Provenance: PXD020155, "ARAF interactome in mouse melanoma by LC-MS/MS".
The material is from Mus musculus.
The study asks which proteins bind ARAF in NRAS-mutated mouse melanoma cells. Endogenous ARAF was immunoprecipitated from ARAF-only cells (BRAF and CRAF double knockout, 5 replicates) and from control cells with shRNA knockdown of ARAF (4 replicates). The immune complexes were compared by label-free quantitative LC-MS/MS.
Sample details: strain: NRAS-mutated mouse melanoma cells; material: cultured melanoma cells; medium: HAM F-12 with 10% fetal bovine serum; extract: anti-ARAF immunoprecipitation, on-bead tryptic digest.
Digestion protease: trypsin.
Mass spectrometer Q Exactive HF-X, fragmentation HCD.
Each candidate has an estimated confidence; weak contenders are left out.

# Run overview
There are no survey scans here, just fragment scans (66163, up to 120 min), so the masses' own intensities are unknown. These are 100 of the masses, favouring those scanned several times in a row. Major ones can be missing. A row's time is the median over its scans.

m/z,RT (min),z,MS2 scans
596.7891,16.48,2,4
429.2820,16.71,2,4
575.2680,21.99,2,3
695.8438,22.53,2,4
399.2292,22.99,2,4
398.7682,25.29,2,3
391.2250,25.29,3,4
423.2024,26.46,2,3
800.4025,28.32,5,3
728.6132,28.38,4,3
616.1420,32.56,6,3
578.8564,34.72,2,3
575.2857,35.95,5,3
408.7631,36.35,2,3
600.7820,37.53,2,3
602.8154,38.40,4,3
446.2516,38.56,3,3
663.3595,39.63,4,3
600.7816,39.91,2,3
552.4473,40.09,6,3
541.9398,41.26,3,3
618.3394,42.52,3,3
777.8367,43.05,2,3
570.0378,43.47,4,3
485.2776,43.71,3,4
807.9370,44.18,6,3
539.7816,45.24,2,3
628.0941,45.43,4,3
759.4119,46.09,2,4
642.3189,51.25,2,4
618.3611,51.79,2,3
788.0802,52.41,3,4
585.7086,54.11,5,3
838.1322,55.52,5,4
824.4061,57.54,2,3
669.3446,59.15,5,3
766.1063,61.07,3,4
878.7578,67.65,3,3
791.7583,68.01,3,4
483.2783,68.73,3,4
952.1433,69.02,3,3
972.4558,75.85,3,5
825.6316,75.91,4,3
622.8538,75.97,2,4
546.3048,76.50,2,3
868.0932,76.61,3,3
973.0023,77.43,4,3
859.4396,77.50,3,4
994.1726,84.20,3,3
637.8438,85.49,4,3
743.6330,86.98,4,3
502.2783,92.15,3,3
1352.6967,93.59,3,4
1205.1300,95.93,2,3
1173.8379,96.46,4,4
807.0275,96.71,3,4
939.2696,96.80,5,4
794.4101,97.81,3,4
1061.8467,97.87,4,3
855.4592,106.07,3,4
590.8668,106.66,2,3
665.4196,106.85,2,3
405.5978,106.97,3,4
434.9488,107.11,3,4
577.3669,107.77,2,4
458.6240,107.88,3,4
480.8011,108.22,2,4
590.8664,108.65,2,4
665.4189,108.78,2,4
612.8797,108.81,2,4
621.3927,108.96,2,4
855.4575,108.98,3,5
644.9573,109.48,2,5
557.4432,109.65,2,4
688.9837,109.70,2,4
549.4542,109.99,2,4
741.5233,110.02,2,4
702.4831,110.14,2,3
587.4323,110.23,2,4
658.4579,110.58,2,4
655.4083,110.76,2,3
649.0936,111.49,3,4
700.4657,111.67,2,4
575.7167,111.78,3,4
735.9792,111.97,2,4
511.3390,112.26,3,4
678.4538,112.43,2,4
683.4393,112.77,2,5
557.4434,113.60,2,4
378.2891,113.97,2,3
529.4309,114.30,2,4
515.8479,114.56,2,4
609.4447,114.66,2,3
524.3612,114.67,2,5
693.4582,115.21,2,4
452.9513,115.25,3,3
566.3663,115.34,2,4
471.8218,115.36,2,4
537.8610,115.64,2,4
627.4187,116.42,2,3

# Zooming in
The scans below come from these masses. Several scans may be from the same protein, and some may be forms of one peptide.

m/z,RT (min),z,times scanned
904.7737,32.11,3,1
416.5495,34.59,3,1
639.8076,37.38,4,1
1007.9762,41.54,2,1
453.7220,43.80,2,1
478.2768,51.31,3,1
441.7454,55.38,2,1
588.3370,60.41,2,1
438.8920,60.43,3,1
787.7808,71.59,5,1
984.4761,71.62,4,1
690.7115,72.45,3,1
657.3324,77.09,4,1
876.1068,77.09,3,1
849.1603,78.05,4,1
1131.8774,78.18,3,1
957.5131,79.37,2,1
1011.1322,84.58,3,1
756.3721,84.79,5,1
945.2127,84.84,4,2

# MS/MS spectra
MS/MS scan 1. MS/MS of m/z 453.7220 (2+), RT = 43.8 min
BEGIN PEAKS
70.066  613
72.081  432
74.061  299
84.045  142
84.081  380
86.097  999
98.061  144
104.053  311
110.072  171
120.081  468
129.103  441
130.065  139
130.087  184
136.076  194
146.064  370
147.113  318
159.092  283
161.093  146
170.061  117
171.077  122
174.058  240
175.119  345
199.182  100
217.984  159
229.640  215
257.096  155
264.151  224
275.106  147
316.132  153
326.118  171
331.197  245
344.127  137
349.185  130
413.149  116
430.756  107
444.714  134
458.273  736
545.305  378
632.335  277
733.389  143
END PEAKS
Best match: [+42.0106]-MTSSPVSR 0.99
From: Mapk-regulated corepressor-interacting protein 1 (Mcrip1, Q3UGS4)
Assigned peaks:
  175.12 y1 +R
  458.27 y4 +PVS
  229.64 y4^2+
  545.31 y5 +S
  632.34 y6 +S
  733.39 y7 +T
  174.06 b1 +[+42.0106]-M
  275.11 b2 +T
  264.15 y5-18^2+
  257.10 b2-18
  344.13 b3-18
  146.06 a1
  444.71 precursor-18^2+
  70.07 immonium P
  72.08 immonium V
  74.06 immonium T
  104.05 immonium M

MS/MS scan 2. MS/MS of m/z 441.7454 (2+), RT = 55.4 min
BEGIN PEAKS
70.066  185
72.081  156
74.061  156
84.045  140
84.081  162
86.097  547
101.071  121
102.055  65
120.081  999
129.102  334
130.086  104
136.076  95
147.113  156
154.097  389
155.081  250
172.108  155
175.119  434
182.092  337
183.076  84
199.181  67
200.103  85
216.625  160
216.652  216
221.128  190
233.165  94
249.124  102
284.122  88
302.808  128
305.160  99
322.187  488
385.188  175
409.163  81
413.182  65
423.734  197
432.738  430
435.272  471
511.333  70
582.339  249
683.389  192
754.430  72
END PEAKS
Best match: QATFLFR 0.99
From: UAP56-interacting factor (Fyttd1, Q91Z49)
Assigned peaks:
  175.12 y1 +R
  322.19 y2 +F
  435.27 y3 +L
  582.34 y4 +F
  683.39 y5 +T
  754.43 y6 +A
  200.10 b2 +QA
  305.16 y2-17
  182.09 b2-18
  183.08 b2-17
  284.12 b3-17
  101.07 a1
  172.11 a2
  432.74 precursor-18^2+
  221.13 int(TF-28)
  249.12 int(TF)
  74.06 immonium T
  84.05 immonium Q-17
  86.10 immonium L/I
  120.08 immonium F

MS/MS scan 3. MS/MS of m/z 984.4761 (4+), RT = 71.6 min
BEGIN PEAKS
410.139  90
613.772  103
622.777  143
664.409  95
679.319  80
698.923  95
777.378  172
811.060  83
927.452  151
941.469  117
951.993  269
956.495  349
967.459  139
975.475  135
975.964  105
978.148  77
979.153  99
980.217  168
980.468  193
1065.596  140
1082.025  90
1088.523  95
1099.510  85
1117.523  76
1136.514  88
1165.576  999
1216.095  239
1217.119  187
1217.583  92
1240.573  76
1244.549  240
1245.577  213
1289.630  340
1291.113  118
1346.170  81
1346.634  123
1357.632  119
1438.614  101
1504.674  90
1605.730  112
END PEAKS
Best match: NSSPRSPTNSSEIFTPAHEENVRFIYEAWQGVER 0.60; else something else 0.40
From: Mapk-regulated corepressor-interacting protein 1 (Mcrip1, Q3UGS4), if the peptide is right
Assigned peaks:
  1165.58 y19^2+
  777.38 y19^3+
  1216.10 y20^2+ +T
  811.06 y20^3+
  1289.63 y21^2+ +F
  1346.17 y22^2+ +I
  1244.55 b12
  622.78 b12^2+
  1357.63 b13 +I
  679.32 b13^2+
  1504.67 b14 +F
  1605.73 b15 +T
  613.77 b12-18^2+
  980.22 precursor-17^4+
  980.47 precursor-17^4+ 13C

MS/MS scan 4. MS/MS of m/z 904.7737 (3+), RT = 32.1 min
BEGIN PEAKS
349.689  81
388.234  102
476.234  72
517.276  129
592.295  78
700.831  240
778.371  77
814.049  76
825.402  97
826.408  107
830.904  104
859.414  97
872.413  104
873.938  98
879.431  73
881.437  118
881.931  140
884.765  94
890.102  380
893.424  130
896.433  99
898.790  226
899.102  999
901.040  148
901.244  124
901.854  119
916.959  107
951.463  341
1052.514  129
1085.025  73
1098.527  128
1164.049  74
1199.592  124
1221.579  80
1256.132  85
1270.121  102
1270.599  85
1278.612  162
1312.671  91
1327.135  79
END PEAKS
Best match: RNSSPRSPTNSSEIFTPAHEENVR 0.90
From: Mapk-regulated corepressor-interacting protein 1 (Mcrip1, Q3UGS4)
Assigned peaks:
  388.23 y3 +NVR
  517.28 y4 +E
  951.46 y8
  476.23 y8^2+
  1052.51 y9 +T
  1199.59 y10 +F
  1312.67 y11 +I
  1221.58 y22^2+
  1278.61 y23^2+ +N
  349.69 b6^2+
  700.83 b13^2+
  830.90 b15^2+ +IF
  881.44 b16^2+ +T
  1098.53 b20^2+
  872.41 b16-18^2+
  899.10 precursor-17^3+
  881.93 b16^2+ 13C

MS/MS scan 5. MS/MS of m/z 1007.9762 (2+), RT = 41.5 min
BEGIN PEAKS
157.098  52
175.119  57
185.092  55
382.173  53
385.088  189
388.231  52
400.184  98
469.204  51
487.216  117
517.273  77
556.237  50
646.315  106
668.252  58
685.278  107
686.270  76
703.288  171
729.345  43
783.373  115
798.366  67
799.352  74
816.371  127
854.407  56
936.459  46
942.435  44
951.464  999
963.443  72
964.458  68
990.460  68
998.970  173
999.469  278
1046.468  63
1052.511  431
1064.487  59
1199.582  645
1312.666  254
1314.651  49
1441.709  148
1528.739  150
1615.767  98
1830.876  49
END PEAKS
Compared with scan 4, this peptide measures about 697.36 Da lighter. Recurring here: scan 4's y3, y4, y8, y9, y10 and y11.
Best match: SPTNSSEIFTPAHEENVR 0.99
From: Mapk-regulated corepressor-interacting protein 1 (Mcrip1, Q3UGS4)
Assigned peaks:
  175.12 y1 +R
  388.23 y3 +NV
  517.27 y4 +E
  646.32 y5 +E
  783.37 y6 +H
  854.41 y7 +A
  951.46 y8 +P
  1052.51 y9 +T
  1199.58 y10 +F
  1312.67 y11 +I
  1441.71 y12 +E
  1528.74 y13 +S
  1615.77 y14 +S
  1830.88 y16 +TN
  964.46 y17^2+ +P
  185.09 b2 +SP
  400.18 b4 +TN
  487.22 b5 +S
  703.29 b7 +SE
  816.37 b8 +I
  963.44 b9 +F
  1064.49 b10 +T
  382.17 b4-18
  469.20 b5-18
  556.24 b6-18
  685.28 b7-18
  798.37 b8-18
  799.35 b8-17
  157.10 a2
  998.97 precursor-18^2+
  999.47 precursor-17^2+

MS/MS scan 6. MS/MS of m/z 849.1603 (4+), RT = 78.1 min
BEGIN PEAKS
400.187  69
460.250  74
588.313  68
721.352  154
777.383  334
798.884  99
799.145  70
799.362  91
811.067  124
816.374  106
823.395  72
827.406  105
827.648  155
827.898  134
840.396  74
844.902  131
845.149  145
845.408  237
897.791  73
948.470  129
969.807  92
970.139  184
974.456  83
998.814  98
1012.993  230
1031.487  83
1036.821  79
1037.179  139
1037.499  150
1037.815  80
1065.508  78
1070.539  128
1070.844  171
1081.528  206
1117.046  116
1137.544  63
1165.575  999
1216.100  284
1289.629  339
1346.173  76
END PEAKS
Best match: SPTNSSEIFTPAHEENVRFIYEAWQGVER 0.99
From: Mapk-regulated corepressor-interacting protein 1 (Mcrip1, Q3UGS4)
Assigned peaks:
  460.25 y4
  588.31 y5 +Q
  974.46 y8 +EAW
  1137.54 y9 +Y
  777.38 y12^2+ +RFI
  948.47 y15^2+ +ENV
  1012.99 y16^2+ +E
  1081.53 y17^2+ +H
  721.35 y17^3+
  1117.05 y18^2+ +A
  1165.58 y19^2+ +P
  1216.10 y20^2+ +T
  811.07 y20^3+
  1289.63 y21^2+ +F
  1346.17 y22^2+ +I
  897.79 y22^3+
  969.81 y24^3+ +SE
  998.81 y25^3+ +S
  1036.82 y26^3+ +N
  400.19 b4
  816.37 b8
  827.41 y7-18
  799.36 b8-17
  844.90 precursor-17^4+
  845.15 precursor-17^4+ 13C
  970.14 y24^3+ 13C

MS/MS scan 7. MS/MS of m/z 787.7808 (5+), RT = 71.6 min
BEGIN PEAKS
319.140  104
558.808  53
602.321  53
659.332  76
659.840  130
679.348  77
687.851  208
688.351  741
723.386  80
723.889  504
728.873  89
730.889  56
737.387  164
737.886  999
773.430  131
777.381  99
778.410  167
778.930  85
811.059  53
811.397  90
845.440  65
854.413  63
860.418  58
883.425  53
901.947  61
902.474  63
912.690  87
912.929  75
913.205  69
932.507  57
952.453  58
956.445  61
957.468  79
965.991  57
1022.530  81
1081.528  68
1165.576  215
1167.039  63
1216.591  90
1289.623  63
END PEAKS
Relative to scan 6, the neutral mass is about 541.26 Da heavier. Shared peaks include scan 6's y12^2+, y17^2+, y19^2+, y20^3+ and y21^2+.
Best match: NSSPRSPTNSSEIFTPAHEENVRFIYEAWQGVER 0.60; else something else 0.40
From: Mapk-regulated corepressor-interacting protein 1 (Mcrip1, Q3UGS4), if the peptide is right
Assigned peaks:
  845.44 y7
  777.38 y12^2+
  1081.53 y17^2+
  1165.58 y19^2+ +PA
  811.06 y20^3+ +T
  1289.62 y21^2+ +F
  956.45 y8-18
  811.40 y20^3+ 13C

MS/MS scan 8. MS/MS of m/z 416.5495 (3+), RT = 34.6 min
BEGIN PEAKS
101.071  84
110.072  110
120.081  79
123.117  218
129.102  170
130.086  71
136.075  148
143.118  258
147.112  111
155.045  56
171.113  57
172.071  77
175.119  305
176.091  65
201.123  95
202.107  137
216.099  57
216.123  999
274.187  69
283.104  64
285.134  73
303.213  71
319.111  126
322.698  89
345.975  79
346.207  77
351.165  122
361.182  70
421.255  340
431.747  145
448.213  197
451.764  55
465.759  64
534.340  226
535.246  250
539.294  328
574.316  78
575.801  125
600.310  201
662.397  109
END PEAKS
Best match: DLRSQLSSGER 0.99
From: Mapk-regulated corepressor-interacting protein 1 (Mcrip1, Q3UGS4)
Assigned peaks:
  175.12 y1 +R
  361.18 y3 +GE
  448.21 y4 +S
  535.25 y5 +S
  600.31 b5
  216.10 y4-17^2+
  201.12 a2
  101.07 immonium Q

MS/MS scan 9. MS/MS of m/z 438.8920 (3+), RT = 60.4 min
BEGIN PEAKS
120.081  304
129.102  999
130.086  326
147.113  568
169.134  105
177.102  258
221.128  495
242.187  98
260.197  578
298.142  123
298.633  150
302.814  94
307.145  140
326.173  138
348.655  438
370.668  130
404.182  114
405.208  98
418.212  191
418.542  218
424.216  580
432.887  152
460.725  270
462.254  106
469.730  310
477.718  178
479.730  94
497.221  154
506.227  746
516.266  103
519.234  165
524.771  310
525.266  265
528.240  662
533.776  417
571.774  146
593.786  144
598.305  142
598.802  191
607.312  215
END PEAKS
Best match: TFKPIDLSDLK + a calcium ion in place of two protons (+37.947 Da) (site open) 0.90
From: Mapk-regulated corepressor-interacting protein 1 (Mcrip1, Q3UGS4)
Assigned peaks:
  147.11 y1 +K
  260.20 y2 +L
  462.25 y4 +SD
  469.73 y8^2+
  533.78 y9^2+ +K
  607.31 y10^2+ +F
  405.21 y10^3+
  370.67 b6^2+
  528.24 b9^2+ +LSD
  129.10 y1-18
  130.09 y1-17
  242.19 y2-18
  460.73 y8-18^2+
  524.77 y9-18^2+
  525.27 y9-17^2+
  598.31 y10-18^2+
  598.80 y10-17^2+
  519.23 b9-18^2+
  221.13 a2
  432.89 precursor-18^3+
  120.08 immonium F

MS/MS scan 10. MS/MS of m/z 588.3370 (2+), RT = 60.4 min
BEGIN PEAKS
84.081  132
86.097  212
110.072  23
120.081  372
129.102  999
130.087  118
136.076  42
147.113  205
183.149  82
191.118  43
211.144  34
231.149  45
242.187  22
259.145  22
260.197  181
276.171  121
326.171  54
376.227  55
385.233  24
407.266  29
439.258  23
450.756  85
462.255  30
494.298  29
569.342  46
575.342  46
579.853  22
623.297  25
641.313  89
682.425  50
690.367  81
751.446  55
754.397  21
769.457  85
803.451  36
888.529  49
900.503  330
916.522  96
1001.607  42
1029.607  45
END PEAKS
Compared with scan 9, this peptide measures about 138.99 Da lighter. Shared peaks include that scan's y1, y2 and y4.
Best match: FKPIDLSDLK 0.99
From: Mapk-regulated corepressor-interacting protein 1 (Mcrip1, Q3UGS4)
Assigned peaks:
  147.11 y1 +K
  260.20 y2 +L
  462.26 y4 +SD
  575.34 y5 +L
  690.37 y6 +D
  803.45 y7 +I
  900.50 y8 +P
  450.76 y8^2+
  276.17 b2 +FK
  129.10 y1-18
  130.09 y1-17
  242.19 y2-18
  259.15 b2-17
  183.15 int(PI-28)
  211.14 int(PI)
  326.17 int(PID)
  439.26 int(PIDL)
  641.31 int(PIDLSD)
  84.08 immonium K-17
  86.10 immonium L/I
  120.08 immonium F

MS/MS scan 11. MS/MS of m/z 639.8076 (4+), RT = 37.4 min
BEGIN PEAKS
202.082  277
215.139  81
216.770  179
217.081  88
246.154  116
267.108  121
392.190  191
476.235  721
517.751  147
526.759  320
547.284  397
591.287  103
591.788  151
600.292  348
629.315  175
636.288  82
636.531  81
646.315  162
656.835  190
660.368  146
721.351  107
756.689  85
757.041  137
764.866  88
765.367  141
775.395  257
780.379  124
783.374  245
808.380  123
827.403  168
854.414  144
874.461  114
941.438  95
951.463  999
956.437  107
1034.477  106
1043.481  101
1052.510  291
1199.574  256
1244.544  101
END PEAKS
Compared with scan 4, the neutral mass is about 156.10 Da lighter. The peaks in common include scan 4's y8, y8^2+, y9 and y10.
Best match: NSSPRSPTNSSEIFTPAHEENVR 0.99
From: Mapk-regulated corepressor-interacting protein 1 (Mcrip1, Q3UGS4)
Assigned peaks:
  646.32 y5
  783.37 y6 +H
  392.19 y6^2+
  854.41 y7 +A
  951.46 y8 +P
  476.24 y8^2+
  1052.51 y9 +T
  526.76 y9^2+
  1199.57 y10 +F
  600.29 y10^2+
  656.84 y11^2+ +I
  721.35 y12^2+ +E
  764.87 y13^2+ +S
  808.38 y14^2+ +S
  202.08 b2 +NS
  827.40 b8
  941.44 b9 +N
  1244.54 b12 +SSE
  765.37 y6-18
  517.75 y9-18^2+
  591.29 y10-18^2+
  217.08 int(SE)
  267.11 int(HE)

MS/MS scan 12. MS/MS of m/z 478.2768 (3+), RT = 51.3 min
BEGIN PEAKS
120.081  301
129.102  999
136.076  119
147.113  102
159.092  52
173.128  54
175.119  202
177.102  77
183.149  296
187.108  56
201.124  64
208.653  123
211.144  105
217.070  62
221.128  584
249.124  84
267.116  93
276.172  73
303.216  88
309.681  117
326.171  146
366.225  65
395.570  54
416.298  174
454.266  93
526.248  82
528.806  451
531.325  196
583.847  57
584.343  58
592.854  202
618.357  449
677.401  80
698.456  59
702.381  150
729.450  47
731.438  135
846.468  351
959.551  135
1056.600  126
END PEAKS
Best match: TFKPIDLSDLKR 0.99
From: Mapk-regulated corepressor-interacting protein 1 (Mcrip1, Q3UGS4)
Assigned peaks:
  175.12 y1 +R
  303.22 y2 +K
  416.30 y3 +L
  208.65 y3^2+
  531.33 y4 +D
  618.36 y5 +S
  309.68 y5^2+
  731.44 y6 +L
  366.23 y6^2+
  846.47 y7 +D
  959.55 y8 +I
  1056.60 y9 +P
  528.81 y9^2+
  592.85 y10^2+ +K
  395.57 y10^3+
  249.12 b2 +TF
  702.38 b6
  583.85 y10-18^2+
  584.34 y10-17^2+
  221.13 a2
  173.13 int(LS-28)
  183.15 int(PI-28)
  201.12 int(LS)
  211.14 int(PI)
  276.17 int(FK)
  326.17 int(PID)
  454.27 int(KPID)
  120.08 immonium F

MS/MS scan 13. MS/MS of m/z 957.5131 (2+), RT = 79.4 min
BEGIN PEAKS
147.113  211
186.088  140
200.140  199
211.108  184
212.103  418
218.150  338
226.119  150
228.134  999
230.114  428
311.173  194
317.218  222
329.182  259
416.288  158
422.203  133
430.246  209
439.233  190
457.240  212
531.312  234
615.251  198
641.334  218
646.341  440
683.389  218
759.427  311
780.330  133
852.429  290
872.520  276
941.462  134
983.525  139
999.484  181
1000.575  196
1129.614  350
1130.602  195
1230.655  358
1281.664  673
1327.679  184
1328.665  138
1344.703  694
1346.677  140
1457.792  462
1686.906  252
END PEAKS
Best match: VQTQLNTEQLIDDVVAK 0.99
From: UAP56-interacting factor (Fyttd1, Q91Z49)
Assigned peaks:
  147.11 y1 +K
  218.15 y2 +A
  317.22 y3 +V
  416.29 y4 +V
  531.31 y5 +D
  646.34 y6 +D
  759.43 y7 +I
  872.52 y8 +L
  1000.58 y9 +Q
  1129.61 y10 +E
  1230.66 y11 +T
  1344.70 y12 +N
  1457.79 y13 +L
  1686.91 y15 +TQ
  228.13 b2 +VQ
  329.18 b3 +T
  457.24 b4 +Q
  1327.68 y12-17
  211.11 b2-17
  311.17 b3-18
  439.23 b4-18
  200.14 a2
  212.10 int(QT-18)
  230.11 int(QT)

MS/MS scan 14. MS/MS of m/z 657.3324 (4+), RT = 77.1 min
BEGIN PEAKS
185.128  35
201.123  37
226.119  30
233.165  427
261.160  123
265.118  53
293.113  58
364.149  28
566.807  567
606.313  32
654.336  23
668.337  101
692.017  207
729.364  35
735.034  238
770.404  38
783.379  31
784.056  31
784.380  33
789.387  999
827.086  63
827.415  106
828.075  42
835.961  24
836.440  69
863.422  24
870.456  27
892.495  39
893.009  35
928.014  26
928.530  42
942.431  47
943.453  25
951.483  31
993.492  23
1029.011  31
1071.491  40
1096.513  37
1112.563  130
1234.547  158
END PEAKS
Best match: FIYEAWQGVERDLRSQLSSGER 0.90
From: Mapk-regulated corepressor-interacting protein 1 (Mcrip1, Q3UGS4)
Assigned peaks:
  863.42 y8
  566.81 y10^2+ +LR
  606.31 y16^3+
  668.34 y17^3+ +W
  692.02 y18^3+ +A
  735.03 y19^3+ +E
  789.39 y20^3+ +Y
  827.09 y21^3+ +I
  261.16 b2 +FI
  993.49 y17-17^2+
  1029.01 y18-17^2+
  233.17 a2
  201.12 int(LS)
  265.12 int(YE-28)
  293.11 int(YE)
  364.15 int(YEA)
  827.42 y21^3+ 13C

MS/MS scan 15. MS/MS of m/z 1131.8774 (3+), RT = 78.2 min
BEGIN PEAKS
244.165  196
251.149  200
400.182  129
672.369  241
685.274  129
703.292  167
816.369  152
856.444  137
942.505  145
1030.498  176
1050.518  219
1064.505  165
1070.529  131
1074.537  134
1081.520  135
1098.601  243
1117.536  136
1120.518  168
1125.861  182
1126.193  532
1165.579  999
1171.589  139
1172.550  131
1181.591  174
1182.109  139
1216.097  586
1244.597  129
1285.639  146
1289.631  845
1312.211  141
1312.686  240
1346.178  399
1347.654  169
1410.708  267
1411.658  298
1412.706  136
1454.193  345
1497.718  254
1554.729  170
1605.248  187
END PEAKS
Same neutral mass as scan 6, at another charge and at about the same time. Recurring here: scan 6's b4, b8, y17^2+, y19^2+, y20^2+, y21^2+ and y22^2+.
Best match: SPTNSSEIFTPAHEENVRFIYEAWQGVER 0.90
From: Mapk-regulated corepressor-interacting protein 1 (Mcrip1, Q3UGS4)
Assigned peaks:
  1081.52 y17^2+
  1165.58 y19^2+ +PA
  1216.10 y20^2+ +T
  1289.63 y21^2+ +F
  1346.18 y22^2+ +I
  1410.71 y23^2+ +E
  1454.19 y24^2+ +S
  1497.72 y25^2+ +S
  1554.73 y26^2+ +N
  1605.25 y27^2+ +T
  400.18 b4
  703.29 b7 +SSE
  816.37 b8 +I
  1064.51 b10 +FT
  1120.52 y9-17
  685.27 b7-18
  1125.86 precursor-18^3+
  1126.19 precursor-17^3+

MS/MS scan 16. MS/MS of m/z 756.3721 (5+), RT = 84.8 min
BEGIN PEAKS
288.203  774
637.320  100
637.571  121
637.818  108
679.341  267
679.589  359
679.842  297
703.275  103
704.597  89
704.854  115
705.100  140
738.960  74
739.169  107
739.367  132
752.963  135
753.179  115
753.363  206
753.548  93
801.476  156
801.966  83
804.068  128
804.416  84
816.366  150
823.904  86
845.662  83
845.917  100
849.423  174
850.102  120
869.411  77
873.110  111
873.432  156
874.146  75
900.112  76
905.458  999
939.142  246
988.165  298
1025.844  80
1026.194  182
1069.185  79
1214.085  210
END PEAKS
Against scan 6, the neutral mass is about 384.21 Da heavier. Recurring here: scan 6's b8. Shifted by that mass, divided by the ion's charge: that scan's y17^3+ to 849.42 (y20^3+ here), y20^3+ to 939.14 (y23^3+ here), y22^3+ to 1025.84 (y25^3+ here).
Best match: SPTNSSEIFTPAHEENVRFIYEAWQGVERDLR 0.90
From: Mapk-regulated corepressor-interacting protein 1 (Mcrip1, Q3UGS4)
Assigned peaks:
  288.20 y2 +LR
  679.84 y11^2+
  849.42 y20^3+
  873.11 y21^3+ +A
  905.46 y22^3+ +P
  939.14 y23^3+ +T
  988.17 y24^3+ +F
  1025.84 y25^3+ +I
  738.96 y31^5+
  816.37 b8
  752.96 precursor-17^5+

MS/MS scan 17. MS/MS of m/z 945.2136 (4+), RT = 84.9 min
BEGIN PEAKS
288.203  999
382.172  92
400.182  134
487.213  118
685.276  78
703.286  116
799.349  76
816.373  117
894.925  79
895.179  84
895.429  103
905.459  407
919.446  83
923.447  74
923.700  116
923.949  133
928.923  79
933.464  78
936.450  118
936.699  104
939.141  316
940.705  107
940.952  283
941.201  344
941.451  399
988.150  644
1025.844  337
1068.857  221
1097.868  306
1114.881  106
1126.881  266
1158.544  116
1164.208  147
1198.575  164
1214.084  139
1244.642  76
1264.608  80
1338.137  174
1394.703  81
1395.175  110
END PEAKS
The same neutral mass as scan 16, at another charge and at about the same time. The peaks in common include that scan's b8, y2, y22^3+, y23^3+, y24^3+ and y25^3+.
Best match: SPTNSSEIFTPAHEENVRFIYEAWQGVERDLR 0.90
From: Mapk-regulated corepressor-interacting protein 1 (Mcrip1, Q3UGS4)
Assigned peaks:
  288.20 y2 +LR
  905.46 y22^3+
  939.14 y23^3+ +T
  988.15 y24^3+ +F
  1025.84 y25^3+ +I
  1068.86 y26^3+ +E
  1097.87 y27^3+ +S
  1126.88 y28^3+ +S
  1198.58 y30^3+ +TN
  923.45 y31^4+ +P
  400.18 b4
  487.21 b5 +S
  703.29 b7 +SE
  816.37 b8 +I
  1164.21 b30^3+
  1264.61 y20-18^2+
  382.17 b4-18
  685.28 b7-18
  799.35 b8-17
  940.71 precursor-18^4+
  940.95 precursor-17^4+
  923.70 y31^4+ 13C
  923.95 y31^4+ 13C2
  941.20 precursor-17^4+ 13C
  941.45 precursor-17^4+ 13C2

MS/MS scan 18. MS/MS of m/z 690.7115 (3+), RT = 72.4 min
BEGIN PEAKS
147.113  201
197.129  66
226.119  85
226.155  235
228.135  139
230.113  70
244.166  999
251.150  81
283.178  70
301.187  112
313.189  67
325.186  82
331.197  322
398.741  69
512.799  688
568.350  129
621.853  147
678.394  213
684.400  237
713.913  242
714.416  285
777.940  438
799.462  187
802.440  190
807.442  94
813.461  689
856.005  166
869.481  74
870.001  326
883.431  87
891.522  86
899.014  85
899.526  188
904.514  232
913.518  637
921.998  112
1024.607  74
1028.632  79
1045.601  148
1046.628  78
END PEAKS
Best match: VQTQLNTEQLIDDVVAKR 0.60; else something else 0.40
From: UAP56-interacting factor (Fyttd1, Q91Z49), if the peptide is right
Assigned peaks:
  802.44 y7
  807.44 y14^2+
  922.00 y16^2+ +TQ
  228.14 b2 +VQ
  301.19 a3

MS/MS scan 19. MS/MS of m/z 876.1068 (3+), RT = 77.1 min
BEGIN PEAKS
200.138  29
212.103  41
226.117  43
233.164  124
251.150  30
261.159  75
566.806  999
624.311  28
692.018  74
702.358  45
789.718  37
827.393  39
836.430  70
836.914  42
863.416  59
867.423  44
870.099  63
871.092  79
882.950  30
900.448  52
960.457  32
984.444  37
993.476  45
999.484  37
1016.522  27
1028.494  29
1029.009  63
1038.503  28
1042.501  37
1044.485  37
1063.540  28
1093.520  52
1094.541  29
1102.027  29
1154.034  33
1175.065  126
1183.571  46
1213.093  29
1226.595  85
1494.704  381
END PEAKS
Same neutral mass as scan 14, at another charge and at about the same time. The peaks in common include that scan's b2, y8 and y10^2+.
Best match: FIYEAWQGVERDLRSQLSSGER 0.90
From: Mapk-regulated corepressor-interacting protein 1 (Mcrip1, Q3UGS4)
Assigned peaks:
  863.42 y8
  566.81 y10^2+ +LR
  702.36 y12^2+ +RD
  1102.03 y19^2+
  1183.57 y20^2+ +Y
  261.16 b2 +FI
  624.31 b5 +YEA
  1094.54 b9
  1494.70 b12 +ERD
  1226.60 b21^2+
  836.43 y15-17^2+
  900.45 y16-17^2+
  993.48 y17-17^2+
  1029.01 y18-17^2+
  1093.52 y19-17^2+
  1175.07 y20-17^2+
  233.16 a2
  870.10 precursor-18^3+

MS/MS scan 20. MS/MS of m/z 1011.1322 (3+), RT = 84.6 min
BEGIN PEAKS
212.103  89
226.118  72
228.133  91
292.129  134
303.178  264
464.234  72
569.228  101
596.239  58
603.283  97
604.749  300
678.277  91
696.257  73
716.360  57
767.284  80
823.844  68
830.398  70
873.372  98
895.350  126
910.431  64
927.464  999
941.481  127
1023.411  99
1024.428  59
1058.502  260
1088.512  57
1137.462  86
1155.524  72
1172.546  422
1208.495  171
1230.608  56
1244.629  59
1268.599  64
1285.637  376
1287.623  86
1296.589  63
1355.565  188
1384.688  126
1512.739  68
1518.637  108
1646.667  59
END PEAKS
Best match: no reliable match

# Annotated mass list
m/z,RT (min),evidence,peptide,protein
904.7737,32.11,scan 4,RNSSPRSPTNSSEIFTPAHEENVR,Mcrip1
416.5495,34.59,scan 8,DLRSQLSSGER,Mcrip1
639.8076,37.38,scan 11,NSSPRSPTNSSEIFTPAHEENVR,Mcrip1
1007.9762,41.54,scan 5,SPTNSSEIFTPAHEENVR,Mcrip1
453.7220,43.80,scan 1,[+42.0106]-MTSSPVSR,Mcrip1
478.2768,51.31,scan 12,TFKPIDLSDLKR,Mcrip1
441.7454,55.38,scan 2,QATFLFR,Fyttd1
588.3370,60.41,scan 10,FKPIDLSDLK,Mcrip1
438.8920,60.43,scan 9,"TFKPIDLSDLK plus a calcium ion in place of two protons (+37.947 Da), site not determined",Mcrip1
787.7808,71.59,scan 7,NSSPRSPTNSSEIFTPAHEENVRFIYEAWQGVER (uncertain),"Mcrip1, if the peptide is right"
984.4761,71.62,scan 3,NSSPRSPTNSSEIFTPAHEENVRFIYEAWQGVER (uncertain),"Mcrip1, if the peptide is right"
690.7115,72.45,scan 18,VQTQLNTEQLIDDVVAKR (uncertain),"Fyttd1, if the peptide is right"
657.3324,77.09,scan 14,FIYEAWQGVERDLRSQLSSGER,Mcrip1
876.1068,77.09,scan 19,FIYEAWQGVERDLRSQLSSGER,Mcrip1
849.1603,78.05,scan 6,SPTNSSEIFTPAHEENVRFIYEAWQGVER,Mcrip1
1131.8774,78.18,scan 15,SPTNSSEIFTPAHEENVRFIYEAWQGVER,Mcrip1
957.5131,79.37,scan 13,VQTQLNTEQLIDDVVAK,Fyttd1
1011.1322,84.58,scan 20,unassigned,-
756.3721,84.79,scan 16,SPTNSSEIFTPAHEENVRFIYEAWQGVERDLR,Mcrip1
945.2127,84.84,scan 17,SPTNSSEIFTPAHEENVRFIYEAWQGVERDLR,Mcrip1

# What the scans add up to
- Scans 1, 4, 5, 6, 8, 9, 10, 11, 12, 14, 15, 16, 17 and 19: 11 peptides of Mapk-regulated corepressor-interacting protein 1 (Mcrip1, Q3UGS4). These scans cover residues 1-8, 15-60 and 77-88 of its 97 residues. Scans 3 and 7 may belong here too.
- Scans 2 and 13: 2 peptides of UAP56-interacting factor (Fyttd1, Q91Z49). These scans cover residues 187-193 and 198-214 of its 317 residues. Scan 18 may belong here too.